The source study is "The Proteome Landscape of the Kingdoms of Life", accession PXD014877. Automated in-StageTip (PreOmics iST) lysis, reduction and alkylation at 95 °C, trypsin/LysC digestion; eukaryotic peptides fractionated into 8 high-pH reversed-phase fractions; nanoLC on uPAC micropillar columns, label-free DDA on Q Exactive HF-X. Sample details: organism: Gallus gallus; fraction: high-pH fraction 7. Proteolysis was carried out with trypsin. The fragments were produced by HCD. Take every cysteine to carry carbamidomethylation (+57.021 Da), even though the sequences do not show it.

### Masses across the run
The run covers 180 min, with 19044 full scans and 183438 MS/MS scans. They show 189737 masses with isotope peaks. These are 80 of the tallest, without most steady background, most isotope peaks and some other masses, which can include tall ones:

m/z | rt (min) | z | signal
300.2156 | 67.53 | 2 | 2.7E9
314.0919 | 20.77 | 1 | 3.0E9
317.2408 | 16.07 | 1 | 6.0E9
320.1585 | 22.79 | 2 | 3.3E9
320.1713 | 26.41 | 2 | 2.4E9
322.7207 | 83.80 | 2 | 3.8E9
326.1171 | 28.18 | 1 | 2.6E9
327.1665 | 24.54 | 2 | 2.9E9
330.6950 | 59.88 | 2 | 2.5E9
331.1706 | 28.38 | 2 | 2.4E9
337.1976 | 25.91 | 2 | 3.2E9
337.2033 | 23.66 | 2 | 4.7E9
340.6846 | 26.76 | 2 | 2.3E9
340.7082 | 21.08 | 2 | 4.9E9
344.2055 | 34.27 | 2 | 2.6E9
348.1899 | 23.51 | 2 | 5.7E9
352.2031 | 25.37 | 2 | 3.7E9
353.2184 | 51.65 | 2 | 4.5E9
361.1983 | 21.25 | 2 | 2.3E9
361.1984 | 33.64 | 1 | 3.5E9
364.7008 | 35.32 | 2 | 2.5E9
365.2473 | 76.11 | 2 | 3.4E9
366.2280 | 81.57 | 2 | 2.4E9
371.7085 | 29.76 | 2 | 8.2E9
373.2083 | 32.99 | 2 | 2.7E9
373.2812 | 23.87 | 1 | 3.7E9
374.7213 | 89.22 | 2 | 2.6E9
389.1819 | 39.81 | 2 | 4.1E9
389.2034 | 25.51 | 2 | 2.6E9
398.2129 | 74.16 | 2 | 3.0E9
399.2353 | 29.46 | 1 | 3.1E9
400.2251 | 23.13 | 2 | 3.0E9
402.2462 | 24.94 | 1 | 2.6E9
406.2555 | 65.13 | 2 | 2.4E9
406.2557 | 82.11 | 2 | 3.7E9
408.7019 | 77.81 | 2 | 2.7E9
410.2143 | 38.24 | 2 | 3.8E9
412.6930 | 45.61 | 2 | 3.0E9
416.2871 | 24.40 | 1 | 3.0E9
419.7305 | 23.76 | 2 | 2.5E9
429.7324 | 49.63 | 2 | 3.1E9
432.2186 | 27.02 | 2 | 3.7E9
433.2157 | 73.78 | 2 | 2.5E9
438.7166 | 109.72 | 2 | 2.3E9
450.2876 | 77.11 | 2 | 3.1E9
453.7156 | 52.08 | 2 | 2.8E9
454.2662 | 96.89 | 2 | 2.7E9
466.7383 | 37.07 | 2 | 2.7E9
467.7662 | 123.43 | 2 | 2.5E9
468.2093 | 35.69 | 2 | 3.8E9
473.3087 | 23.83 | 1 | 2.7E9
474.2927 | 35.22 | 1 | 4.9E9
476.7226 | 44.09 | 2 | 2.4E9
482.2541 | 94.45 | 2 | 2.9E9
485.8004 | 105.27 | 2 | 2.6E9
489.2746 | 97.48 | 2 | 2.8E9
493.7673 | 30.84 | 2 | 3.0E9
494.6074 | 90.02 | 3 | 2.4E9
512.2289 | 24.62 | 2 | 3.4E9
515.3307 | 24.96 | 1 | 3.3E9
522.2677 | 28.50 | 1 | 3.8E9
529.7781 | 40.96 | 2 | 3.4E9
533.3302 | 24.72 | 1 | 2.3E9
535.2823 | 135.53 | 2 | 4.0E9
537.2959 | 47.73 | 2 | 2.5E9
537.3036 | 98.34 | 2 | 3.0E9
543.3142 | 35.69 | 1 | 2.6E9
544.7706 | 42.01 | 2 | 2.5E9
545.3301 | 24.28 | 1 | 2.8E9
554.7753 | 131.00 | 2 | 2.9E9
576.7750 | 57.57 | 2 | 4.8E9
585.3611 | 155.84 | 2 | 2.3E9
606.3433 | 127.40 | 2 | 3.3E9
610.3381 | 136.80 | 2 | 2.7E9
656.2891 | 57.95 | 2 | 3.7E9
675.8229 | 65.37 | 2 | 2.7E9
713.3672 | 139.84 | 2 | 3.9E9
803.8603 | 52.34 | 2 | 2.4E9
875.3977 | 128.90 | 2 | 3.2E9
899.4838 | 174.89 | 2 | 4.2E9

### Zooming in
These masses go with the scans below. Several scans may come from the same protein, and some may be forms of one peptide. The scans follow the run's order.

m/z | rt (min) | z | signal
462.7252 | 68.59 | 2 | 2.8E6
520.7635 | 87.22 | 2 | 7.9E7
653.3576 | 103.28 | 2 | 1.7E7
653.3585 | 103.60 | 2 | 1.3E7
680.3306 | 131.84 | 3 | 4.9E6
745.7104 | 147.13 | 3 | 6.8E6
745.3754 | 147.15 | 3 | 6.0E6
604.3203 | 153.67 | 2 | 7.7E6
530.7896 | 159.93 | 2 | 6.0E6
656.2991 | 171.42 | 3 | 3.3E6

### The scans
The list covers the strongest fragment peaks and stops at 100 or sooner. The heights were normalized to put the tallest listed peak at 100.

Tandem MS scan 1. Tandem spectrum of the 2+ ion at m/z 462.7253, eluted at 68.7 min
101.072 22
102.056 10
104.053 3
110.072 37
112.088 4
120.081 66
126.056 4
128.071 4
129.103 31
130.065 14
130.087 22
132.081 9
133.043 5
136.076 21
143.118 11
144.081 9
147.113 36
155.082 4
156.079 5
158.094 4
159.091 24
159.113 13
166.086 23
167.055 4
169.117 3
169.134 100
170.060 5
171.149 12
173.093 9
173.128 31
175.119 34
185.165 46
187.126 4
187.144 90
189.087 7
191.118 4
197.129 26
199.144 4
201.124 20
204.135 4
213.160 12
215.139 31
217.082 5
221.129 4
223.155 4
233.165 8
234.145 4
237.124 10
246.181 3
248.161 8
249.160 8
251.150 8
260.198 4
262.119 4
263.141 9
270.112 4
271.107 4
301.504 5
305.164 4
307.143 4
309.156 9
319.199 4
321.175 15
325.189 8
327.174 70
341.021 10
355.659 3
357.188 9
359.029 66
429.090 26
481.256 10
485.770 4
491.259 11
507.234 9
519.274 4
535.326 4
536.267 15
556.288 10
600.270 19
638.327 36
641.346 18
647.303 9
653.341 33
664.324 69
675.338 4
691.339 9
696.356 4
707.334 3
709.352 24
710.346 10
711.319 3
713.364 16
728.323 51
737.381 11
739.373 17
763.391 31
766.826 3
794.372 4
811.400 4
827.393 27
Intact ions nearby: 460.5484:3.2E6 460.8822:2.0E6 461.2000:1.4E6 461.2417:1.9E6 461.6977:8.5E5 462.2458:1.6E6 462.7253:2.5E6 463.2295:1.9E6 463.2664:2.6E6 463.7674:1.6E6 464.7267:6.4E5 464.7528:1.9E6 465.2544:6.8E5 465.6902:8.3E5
Top candidate: PVQMM(+15.99)FR (prob. 20%); or PVQM(+15.99)MFR (prob. 15%); or another sequence or form (prob. 65%)
Too few site-determining ions to place the modification firmly.
From: Leukocyte elastase inhibitor (RCJMB04_6n9, Q5ZLB6), if the peptide is right
Explained peaks for the leading candidate: 101.072 is Imm-Q; 104.053 is Imm-M; 112.088 is Imm-R-NH3; 120.081 is Imm-F; 158.094 is y1-NH3; 169.134 is a2; 175.119 is y1; 197.129 is b2; 305.164 is y2-NH3; 325.189 is b3; 536.267 is y4-CH4SO; 600.270 is y4; 664.324 is y5-CH4SO; 728.323 is y5; 763.391 is y6-CH4SO; 827.393 is y6

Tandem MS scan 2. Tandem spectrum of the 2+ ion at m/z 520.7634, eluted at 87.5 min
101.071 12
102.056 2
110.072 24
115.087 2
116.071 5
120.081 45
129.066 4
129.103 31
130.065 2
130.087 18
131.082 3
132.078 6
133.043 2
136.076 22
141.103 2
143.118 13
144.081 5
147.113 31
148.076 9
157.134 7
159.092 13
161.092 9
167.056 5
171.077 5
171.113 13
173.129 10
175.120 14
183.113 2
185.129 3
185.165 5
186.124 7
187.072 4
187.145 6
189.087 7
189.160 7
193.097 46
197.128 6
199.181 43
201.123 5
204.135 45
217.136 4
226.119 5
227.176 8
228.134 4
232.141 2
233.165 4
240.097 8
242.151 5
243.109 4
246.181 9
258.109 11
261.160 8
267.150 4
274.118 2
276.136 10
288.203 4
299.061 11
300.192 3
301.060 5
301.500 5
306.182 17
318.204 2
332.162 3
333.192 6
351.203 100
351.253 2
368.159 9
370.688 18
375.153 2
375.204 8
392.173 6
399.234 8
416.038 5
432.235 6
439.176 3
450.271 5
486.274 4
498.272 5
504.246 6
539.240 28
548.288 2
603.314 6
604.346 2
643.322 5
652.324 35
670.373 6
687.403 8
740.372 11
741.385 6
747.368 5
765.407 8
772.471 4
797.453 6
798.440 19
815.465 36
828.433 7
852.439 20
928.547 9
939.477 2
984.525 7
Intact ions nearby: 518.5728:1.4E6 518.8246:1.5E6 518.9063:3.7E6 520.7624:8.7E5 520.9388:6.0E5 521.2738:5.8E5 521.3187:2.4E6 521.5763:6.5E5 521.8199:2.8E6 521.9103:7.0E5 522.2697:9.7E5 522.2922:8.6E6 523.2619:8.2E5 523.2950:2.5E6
Top candidate: TSSILFCGR (prob. 99%)
From: Leukocyte elastase inhibitor (RCJMB04_6n9, Q5ZLB6)
Explained peaks: 120.081 is Imm-F; 133.043 is Imm-C(cam); 161.092 is a2; 171.077 is b2-H2O; 175.120 is y1; 189.087 is b2; 232.141 is y2; 258.109 is b3-H2O; 392.173 is y3; 539.240 is y4; 652.324 is y5; 765.407 is y6; 852.439 is y7; 939.477 is y8

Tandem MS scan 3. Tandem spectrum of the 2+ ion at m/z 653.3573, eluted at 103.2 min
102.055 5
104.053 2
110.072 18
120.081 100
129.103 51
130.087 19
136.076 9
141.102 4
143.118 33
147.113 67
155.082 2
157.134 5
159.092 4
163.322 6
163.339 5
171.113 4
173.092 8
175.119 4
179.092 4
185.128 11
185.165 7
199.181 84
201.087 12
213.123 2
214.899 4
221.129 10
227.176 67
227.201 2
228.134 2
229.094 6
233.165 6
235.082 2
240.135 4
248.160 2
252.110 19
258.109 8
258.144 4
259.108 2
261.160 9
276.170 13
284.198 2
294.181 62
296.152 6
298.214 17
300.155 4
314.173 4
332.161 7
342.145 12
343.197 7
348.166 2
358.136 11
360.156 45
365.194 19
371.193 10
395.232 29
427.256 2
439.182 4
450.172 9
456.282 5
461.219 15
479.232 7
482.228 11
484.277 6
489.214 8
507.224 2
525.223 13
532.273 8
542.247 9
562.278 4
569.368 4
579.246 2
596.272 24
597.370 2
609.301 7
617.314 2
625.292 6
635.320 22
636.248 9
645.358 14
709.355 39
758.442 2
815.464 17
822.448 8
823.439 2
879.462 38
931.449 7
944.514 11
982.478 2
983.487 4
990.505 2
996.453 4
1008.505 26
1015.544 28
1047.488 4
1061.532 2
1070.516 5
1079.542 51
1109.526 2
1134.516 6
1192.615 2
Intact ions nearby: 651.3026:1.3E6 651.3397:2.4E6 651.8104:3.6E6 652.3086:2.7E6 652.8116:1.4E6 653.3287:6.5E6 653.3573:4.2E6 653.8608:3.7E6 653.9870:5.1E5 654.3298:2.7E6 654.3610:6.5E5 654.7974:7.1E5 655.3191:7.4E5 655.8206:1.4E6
Top candidate: LLAEGIINSM(+15.99)TK (prob. 99%)
From: Leukocyte elastase inhibitor (RCJMB04_6n9, Q5ZLB6)
Explained peaks: 102.055 is Imm-E; 104.053 is Imm-M; 129.103 is y1-H2O; 130.087 is y1-NH3; 147.113 is y1; 199.181 is a2; 227.176 is b2; 248.160 is y2; 258.109 is internal AEG; 284.198 is internal GII; 298.214 is b3; 300.155 is internal EGI; 314.173 is internal LAE; 371.193 is internal LAEG; 427.256 is b4; 456.282 is a5; 482.228 is y4; 484.277 is b5; 532.273 is y5-CH4SO; 579.246 is y5-NH3; 596.272 is y5; 645.358 is y6-CH4SO; 709.355 is y6; 758.442 is y7-CH4SO; 815.464 is y8-CH4SO; 822.448 is y7; 879.462 is y8; 1008.505 is y9; 1015.544 is y10-CH4SO; 1061.532 is y10-H2O; 1079.542 is y10

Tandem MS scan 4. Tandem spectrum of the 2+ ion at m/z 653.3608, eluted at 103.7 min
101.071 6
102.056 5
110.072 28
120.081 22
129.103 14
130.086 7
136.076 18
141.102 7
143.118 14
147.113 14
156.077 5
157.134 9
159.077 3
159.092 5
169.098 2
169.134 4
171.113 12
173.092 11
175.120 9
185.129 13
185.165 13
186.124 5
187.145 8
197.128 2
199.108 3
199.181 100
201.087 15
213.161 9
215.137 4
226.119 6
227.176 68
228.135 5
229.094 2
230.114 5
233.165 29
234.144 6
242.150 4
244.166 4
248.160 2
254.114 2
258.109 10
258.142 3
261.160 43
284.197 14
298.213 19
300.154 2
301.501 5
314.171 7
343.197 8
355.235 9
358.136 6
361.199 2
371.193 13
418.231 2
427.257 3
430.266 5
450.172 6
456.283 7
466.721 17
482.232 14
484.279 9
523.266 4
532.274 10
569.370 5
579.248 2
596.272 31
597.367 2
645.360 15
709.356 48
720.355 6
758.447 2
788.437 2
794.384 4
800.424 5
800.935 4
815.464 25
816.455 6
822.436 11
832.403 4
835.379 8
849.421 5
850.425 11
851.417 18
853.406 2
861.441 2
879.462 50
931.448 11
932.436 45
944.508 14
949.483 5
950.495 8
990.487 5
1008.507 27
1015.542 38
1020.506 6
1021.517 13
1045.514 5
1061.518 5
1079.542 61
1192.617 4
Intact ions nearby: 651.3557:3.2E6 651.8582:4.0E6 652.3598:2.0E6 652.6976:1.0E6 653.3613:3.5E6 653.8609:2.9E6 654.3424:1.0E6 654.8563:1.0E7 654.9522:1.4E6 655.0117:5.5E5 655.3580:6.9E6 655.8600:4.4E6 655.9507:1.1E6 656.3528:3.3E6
The same precursor as scan 3. Recurring here: that scan's y2, y4, y5, y6, y7, y8, y9 and y10.
Top candidate: LLAEGIINSM(+15.99)TK (prob. 99%)
From: Leukocyte elastase inhibitor (RCJMB04_6n9, Q5ZLB6)
Explained peaks: 102.056 is Imm-E; 129.103 is y1-H2O; 130.086 is y1-NH3; 147.113 is y1; 199.181 is a2; 227.176 is b2; 248.160 is y2; 258.109 is internal AEG; 284.197 is internal GII; 298.213 is b3; 300.154 is internal EGI; 314.171 is internal LAE; 371.193 is internal LAEG; 418.231 is y4-CH4SO; 427.257 is b4; 456.283 is a5; 482.232 is y4; 484.279 is b5; 532.274 is y5-CH4SO; 569.370 is a6; 579.248 is y5-NH3; 596.272 is y5; 597.367 is b6; 645.360 is y6-CH4SO; 709.356 is y6; 758.447 is y7-CH4SO; 815.464 is y8-CH4SO; 822.436 is y7; 861.441 is y8-H2O; 879.462 is y8; 944.508 is y9-CH4SO; 990.487 is y9-H2O; 1008.507 is y9; 1015.542 is y10-CH4SO; 1061.518 is y10-H2O; 1079.542 is y10; 1192.617 is y11

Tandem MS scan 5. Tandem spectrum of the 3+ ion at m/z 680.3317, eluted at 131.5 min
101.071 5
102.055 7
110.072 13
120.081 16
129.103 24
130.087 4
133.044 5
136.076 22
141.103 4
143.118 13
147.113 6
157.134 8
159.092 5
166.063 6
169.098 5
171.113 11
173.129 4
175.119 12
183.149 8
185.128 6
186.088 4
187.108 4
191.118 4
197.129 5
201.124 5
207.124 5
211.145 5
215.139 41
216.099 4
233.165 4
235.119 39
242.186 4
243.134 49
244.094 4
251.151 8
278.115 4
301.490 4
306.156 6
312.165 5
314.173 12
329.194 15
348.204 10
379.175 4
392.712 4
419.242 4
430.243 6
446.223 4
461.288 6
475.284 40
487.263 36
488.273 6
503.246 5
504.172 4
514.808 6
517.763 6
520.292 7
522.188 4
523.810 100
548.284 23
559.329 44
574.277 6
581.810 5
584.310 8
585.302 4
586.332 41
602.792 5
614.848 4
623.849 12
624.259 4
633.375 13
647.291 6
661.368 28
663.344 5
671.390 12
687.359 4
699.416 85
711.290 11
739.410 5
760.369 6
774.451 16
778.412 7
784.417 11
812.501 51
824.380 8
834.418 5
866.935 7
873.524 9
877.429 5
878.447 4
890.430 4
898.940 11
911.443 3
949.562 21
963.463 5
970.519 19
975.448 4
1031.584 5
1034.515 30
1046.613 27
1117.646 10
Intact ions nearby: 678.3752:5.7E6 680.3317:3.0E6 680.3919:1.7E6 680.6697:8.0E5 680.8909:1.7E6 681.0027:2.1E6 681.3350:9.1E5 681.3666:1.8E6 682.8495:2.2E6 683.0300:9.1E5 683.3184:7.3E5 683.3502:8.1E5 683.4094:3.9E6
Top candidate: LEENYDLKPILSNMGM(+15.99)R (prob. 70%); or LEENYDLKPILSNM(+15.99)GMR (prob. 20%)
Too few site-determining ions to place the modification firmly.
From: Leukocyte elastase inhibitor (RCJMB04_6n9, Q5ZLB6)
Explained peaks for the leading candidate: 102.055 is Imm-E; 136.076 is Imm-Y; 175.119 is y1; 215.139 is a2; 243.134 is b2; 379.175 is y3; 503.246 is b8^2+; 517.763 is y9^2+; 581.810 is y10^2+; 624.259 is y5; 647.291 is y6-CH4SO; 687.359 is y12-NH3^2+; 711.290 is y6; 824.380 is y7; 834.418 is y14^2+; 866.935 is y15-CH4SO^2+; 890.430 is y15-NH3^2+; 898.940 is y15^2+; 963.463 is y16^2+; 970.519 is y9-CH4SO; 1034.515 is y9

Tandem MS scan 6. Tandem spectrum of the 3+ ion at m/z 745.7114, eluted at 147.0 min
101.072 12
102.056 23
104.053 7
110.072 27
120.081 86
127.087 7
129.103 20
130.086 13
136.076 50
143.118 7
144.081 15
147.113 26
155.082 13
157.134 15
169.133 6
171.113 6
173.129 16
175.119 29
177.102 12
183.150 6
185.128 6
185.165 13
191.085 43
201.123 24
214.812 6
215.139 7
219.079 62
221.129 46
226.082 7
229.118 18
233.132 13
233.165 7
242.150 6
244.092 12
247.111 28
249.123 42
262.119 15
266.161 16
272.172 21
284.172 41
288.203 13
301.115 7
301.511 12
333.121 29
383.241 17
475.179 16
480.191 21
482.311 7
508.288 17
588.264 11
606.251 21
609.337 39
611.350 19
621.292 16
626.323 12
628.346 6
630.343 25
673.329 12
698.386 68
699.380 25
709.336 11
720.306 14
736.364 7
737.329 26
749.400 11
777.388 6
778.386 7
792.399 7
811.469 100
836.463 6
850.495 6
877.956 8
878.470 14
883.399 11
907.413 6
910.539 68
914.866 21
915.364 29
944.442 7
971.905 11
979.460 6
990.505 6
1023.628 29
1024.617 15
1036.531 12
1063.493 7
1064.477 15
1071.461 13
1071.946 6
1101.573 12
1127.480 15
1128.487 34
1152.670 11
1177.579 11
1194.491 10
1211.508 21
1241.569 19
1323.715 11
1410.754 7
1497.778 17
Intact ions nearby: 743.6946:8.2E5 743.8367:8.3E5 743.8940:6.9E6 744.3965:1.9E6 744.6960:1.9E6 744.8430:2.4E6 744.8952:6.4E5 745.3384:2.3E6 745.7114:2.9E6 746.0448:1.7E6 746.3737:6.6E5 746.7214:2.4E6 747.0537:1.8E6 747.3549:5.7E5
Top candidate: M(+15.99)ANFSGISSGNELVLSEVVHK with an M+1 precursor (prob. 99%)
From: Leukocyte elastase inhibitor (RCJMB04_6n9, Q5ZLB6)
Explained peaks: 102.056 is Imm-E; 104.053 is Imm-M; 110.072 is Imm-H; 120.081 is Imm-F; 129.103 is y1-H2O; 130.086 is y1-NH3; 143.118 is internal GI-CO; 147.113 is y1; 155.082 is b2-CH4SO; 171.113 is internal GI; 173.129 is internal IS-CO; 191.085 is a2; 201.123 is internal IS; 219.079 is b2; 226.082 is internal NE-H2O; 229.118 is internal EV; 244.092 is internal NE; 262.119 is internal NF; 266.161 is y2-H2O; 284.172 is y2; 301.115 is internal GNE; 333.121 is b3; 383.241 is y3; 480.191 is b4; 482.311 is y4; 611.350 is y5; 673.329 is b7-CH4SO; 698.386 is y6; 709.336 is a7; 720.306 is b7-NH3; 737.329 is b7; 749.400 is y14^2+; 811.469 is y7; 877.956 is y17^2+; 910.539 is y8; 1023.628 is y9; 1152.670 is y10; 1194.491 is b12-NH3; 1211.508 is b12; 1323.715 is y12; 1410.754 is y13; 1497.778 is y14

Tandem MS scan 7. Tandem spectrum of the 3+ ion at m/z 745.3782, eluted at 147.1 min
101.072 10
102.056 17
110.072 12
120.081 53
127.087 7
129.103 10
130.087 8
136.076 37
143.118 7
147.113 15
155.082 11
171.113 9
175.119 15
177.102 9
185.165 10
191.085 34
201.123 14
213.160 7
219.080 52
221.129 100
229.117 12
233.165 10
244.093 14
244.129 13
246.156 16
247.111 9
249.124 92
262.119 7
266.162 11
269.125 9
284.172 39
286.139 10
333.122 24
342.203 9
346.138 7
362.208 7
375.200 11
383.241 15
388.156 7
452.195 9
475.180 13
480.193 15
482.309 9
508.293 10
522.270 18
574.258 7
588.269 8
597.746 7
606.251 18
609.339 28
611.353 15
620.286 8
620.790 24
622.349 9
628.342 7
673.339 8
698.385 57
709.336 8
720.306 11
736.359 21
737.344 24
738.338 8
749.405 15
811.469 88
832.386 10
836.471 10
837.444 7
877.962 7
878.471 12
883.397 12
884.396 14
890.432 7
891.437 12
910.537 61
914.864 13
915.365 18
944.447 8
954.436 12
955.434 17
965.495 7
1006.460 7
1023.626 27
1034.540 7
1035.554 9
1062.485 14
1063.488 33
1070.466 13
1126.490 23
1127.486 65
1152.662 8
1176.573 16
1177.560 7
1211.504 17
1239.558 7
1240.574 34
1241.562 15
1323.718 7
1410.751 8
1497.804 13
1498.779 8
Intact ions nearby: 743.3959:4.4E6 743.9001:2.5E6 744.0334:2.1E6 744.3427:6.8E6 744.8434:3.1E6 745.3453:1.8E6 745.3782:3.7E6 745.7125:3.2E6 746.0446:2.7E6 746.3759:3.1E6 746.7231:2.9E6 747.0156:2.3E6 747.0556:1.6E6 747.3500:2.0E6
Top candidate: M(+15.99)ANFSGISSGNELVLSEVVHK (prob. 99%)
From: Leukocyte elastase inhibitor (RCJMB04_6n9, Q5ZLB6)
Explained peaks: 102.056 is Imm-E; 110.072 is Imm-H; 120.081 is Imm-F; 129.103 is y1-H2O; 130.087 is y1-NH3; 147.113 is y1; 155.082 is b2-CH4SO; 191.085 is a2; 219.080 is b2; 266.162 is y2-H2O; 269.125 is b3-CH4SO; 284.172 is y2; 333.122 is b3; 342.203 is internal ELV; 346.138 is internal SSGN; 383.241 is y3; 452.195 is a4; 480.193 is b4; 482.309 is y4; 611.353 is y5; 698.385 is y6; 720.306 is b7-NH3; 749.405 is y14^2+; 811.469 is y7; 877.962 is y17^2+; 878.471 is y17^2+ M+1; 910.537 is y8; 1023.626 is y9; 1152.662 is y10; 1211.504 is b12; 1323.718 is y12; 1410.751 is y13; 1497.804 is y14
Probable co-eluting peptide: TFLGDAM(+15.99)DVFEAR [z=2] - 175.119 is y1; 246.156 is y2; 249.124 is b2; 362.208 is b3; 375.200 is y3; 522.270 is y4; 736.359 is y6; 883.397 is y7; 954.436 is y8; 1126.490 is y10

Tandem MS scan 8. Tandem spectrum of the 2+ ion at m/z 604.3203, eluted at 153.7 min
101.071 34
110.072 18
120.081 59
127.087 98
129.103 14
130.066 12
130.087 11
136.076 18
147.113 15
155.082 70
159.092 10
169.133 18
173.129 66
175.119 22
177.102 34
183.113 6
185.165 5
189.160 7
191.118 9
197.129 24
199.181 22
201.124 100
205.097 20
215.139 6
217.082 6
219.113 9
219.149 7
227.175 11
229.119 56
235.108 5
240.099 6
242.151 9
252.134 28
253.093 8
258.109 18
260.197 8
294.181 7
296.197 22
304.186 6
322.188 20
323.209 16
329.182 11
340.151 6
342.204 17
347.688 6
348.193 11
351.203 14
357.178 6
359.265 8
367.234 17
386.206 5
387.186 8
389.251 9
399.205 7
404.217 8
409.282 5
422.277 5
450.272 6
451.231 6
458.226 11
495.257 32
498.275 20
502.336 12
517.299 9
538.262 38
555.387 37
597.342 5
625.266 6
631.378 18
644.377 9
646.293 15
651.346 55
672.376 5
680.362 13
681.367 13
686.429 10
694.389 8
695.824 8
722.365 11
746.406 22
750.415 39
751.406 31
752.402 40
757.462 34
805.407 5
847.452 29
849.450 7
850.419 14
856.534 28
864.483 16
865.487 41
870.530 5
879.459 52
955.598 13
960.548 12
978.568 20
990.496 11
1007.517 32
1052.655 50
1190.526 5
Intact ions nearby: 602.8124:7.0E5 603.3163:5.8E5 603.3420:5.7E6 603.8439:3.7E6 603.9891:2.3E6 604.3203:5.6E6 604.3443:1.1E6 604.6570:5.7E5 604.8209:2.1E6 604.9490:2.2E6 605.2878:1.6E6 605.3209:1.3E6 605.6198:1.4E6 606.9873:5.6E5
Top candidate: SLQEVLSEFR (prob. 99%)
From: Pleckstrin homology domain-containing family M member 1 (A0A8V0ZT76)
Explained peaks: 101.071 is Imm-Q; 120.081 is Imm-F; 173.129 is a2; 175.119 is y1; 183.113 is b2-H2O; 201.124 is b2; 322.188 is y2; 329.182 is b3; 357.178 is internal QEV; 451.231 is y3; 458.226 is b4; 495.257 is y8-H2O^2+; 538.262 is y4; 651.346 is y5; 750.415 is y6; 879.459 is y7; 990.496 is y8-NH3; 1007.517 is y8
Probable co-eluting peptide: DIILAYLQEK [z=2] - 147.113 is y1; 229.119 is b2; 342.204 is b3; 404.217 is y3; 517.299 is y4; 680.362 is y5; 864.483 is y7

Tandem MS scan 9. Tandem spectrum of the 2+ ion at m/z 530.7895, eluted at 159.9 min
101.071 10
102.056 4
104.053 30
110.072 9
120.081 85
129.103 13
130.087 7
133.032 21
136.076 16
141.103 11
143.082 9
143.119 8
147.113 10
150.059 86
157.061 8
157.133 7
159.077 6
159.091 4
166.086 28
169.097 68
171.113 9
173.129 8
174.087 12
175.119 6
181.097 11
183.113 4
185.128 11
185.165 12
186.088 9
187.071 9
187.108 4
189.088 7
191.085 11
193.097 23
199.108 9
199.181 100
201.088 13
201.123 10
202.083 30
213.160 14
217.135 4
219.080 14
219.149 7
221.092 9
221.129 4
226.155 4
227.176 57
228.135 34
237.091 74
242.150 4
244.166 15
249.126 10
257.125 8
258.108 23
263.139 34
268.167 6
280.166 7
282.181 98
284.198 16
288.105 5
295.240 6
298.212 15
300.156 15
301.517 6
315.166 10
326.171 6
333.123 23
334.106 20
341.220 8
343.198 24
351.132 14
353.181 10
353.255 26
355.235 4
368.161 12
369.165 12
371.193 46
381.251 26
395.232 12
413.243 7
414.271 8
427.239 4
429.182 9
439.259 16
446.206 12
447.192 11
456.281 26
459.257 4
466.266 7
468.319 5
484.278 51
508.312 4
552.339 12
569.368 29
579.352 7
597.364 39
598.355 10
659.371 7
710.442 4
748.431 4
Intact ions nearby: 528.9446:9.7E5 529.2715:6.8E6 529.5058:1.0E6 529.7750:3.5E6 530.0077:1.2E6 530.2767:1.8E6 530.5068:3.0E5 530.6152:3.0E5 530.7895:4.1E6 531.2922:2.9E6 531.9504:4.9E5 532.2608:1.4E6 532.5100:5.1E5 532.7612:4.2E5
Relative to scan 3, this peptide measures about 245.14 Da lighter. Recurring here: scan 3's b2, b3 and b5. Shifted by that mass: that scan's y4 to 237.091 (y2 here), y5 to 351.132 (y3 here).
Top candidate: LLAEGIINSM (prob. 99%)
From: Leukocyte elastase inhibitor (RCJMB04_6n9, Q5ZLB6)
Explained peaks: 102.056 is Imm-E; 104.053 is Imm-M; 150.059 is y1; 199.181 is a2; 219.080 is y2-H2O; 227.176 is b2; 237.091 is y2; 258.108 is internal AEG; 284.198 is internal GII; 298.212 is b3; 300.156 is internal EGI; 315.166 is internal INS; 333.123 is y3-H2O; 334.106 is y3-NH3; 341.220 is internal IIN; 351.132 is y3; 371.193 is internal LAEG; 413.243 is internal EGII; 446.206 is y4-H2O; 447.192 is y4-NH3; 456.281 is a5; 466.266 is b5-H2O; 484.278 is b5; 569.368 is a6; 579.352 is b6-H2O; 597.364 is b6; 710.442 is b7

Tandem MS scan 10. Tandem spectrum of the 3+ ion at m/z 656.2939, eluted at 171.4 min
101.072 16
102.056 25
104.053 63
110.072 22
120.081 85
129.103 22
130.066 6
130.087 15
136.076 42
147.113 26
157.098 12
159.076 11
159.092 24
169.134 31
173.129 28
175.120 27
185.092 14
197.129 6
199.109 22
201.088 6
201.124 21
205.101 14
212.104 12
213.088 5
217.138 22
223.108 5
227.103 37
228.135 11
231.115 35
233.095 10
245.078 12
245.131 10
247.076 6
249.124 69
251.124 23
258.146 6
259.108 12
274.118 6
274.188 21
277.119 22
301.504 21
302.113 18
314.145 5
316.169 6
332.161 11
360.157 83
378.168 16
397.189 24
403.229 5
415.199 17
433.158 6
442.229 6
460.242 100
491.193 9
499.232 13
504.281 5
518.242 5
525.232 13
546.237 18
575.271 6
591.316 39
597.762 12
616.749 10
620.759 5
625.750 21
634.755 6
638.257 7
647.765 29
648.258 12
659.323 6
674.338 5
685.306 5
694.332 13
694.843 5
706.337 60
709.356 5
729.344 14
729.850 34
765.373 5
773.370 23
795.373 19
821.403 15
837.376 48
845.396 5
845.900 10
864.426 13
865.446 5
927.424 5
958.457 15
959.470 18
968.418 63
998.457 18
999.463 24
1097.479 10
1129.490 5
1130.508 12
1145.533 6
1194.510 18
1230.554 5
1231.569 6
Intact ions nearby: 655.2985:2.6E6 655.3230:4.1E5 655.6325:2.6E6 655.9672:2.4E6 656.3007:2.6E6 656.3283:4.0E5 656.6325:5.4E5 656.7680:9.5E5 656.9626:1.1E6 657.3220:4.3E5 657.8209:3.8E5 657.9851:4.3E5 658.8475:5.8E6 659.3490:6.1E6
Top candidate: LMDWINPEMMDSTEVR (prob. 99%)
From: Leukocyte elastase inhibitor (RCJMB04_6n9, Q5ZLB6)
Explained peaks: 102.056 is Imm-E; 104.053 is Imm-M; 159.092 is Imm-W; 175.120 is y1; 217.138 is a2; 245.131 is b2; 274.188 is y2; 332.161 is a3; 360.157 is b3; 403.229 is y3; 415.199 is internal DWI; 433.158 is internal MDW; 504.281 is y4; 518.242 is a4; 546.237 is b4; 591.316 is y5; 597.762 is y10^2+; 659.323 is b5; 706.337 is y6; 773.370 is b6; 795.373 is y13-H2O^2+; 837.376 is y7; 968.418 is y8; 999.463 is b8; 1097.479 is y9; 1130.508 is b9; 1194.510 is y10

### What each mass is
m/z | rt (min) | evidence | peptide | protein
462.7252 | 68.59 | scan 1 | PVQMM(+15.99)FR (only a guess) | Leukocyte elastase inhibitor (Q5ZLB6), if the peptide is right
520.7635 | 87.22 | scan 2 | TSSILFCGR | Leukocyte elastase inhibitor (Q5ZLB6)
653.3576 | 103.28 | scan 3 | LLAEGIINSM(+15.99)TK | Leukocyte elastase inhibitor (Q5ZLB6)
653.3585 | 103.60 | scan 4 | LLAEGIINSM(+15.99)TK | Leukocyte elastase inhibitor (Q5ZLB6)
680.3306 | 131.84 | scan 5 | LEENYDLKPILSNMGM(+15.99)R (site uncertain) | Leukocyte elastase inhibitor (Q5ZLB6)
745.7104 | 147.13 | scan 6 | M(+15.99)ANFSGISSGNELVLSEVVHK with an M+1 precursor | Leukocyte elastase inhibitor (Q5ZLB6)
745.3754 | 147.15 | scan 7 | M(+15.99)ANFSGISSGNELVLSEVVHK | Leukocyte elastase inhibitor (Q5ZLB6)
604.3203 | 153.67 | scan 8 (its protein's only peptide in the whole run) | SLQEVLSEFR | Pleckstrin homology domain-containing family M member 1 (A0A8V0ZT76) (rests on one peptide)
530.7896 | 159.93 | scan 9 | LLAEGIINSM | Leukocyte elastase inhibitor (Q5ZLB6)
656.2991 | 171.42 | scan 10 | LMDWINPEMMDSTEVR | Leukocyte elastase inhibitor (Q5ZLB6)

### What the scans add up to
- Scans 2, 3, 4, 5, 6, 7, 9 and 10: 6 peptides of Leukocyte elastase inhibitor (RCJMB04_6n9, Q5ZLB6). These scans cover residues 147-158, 255-270, 278-294, 301-321 and 367-375 of its 379 residues. Scan 1 may belong here too.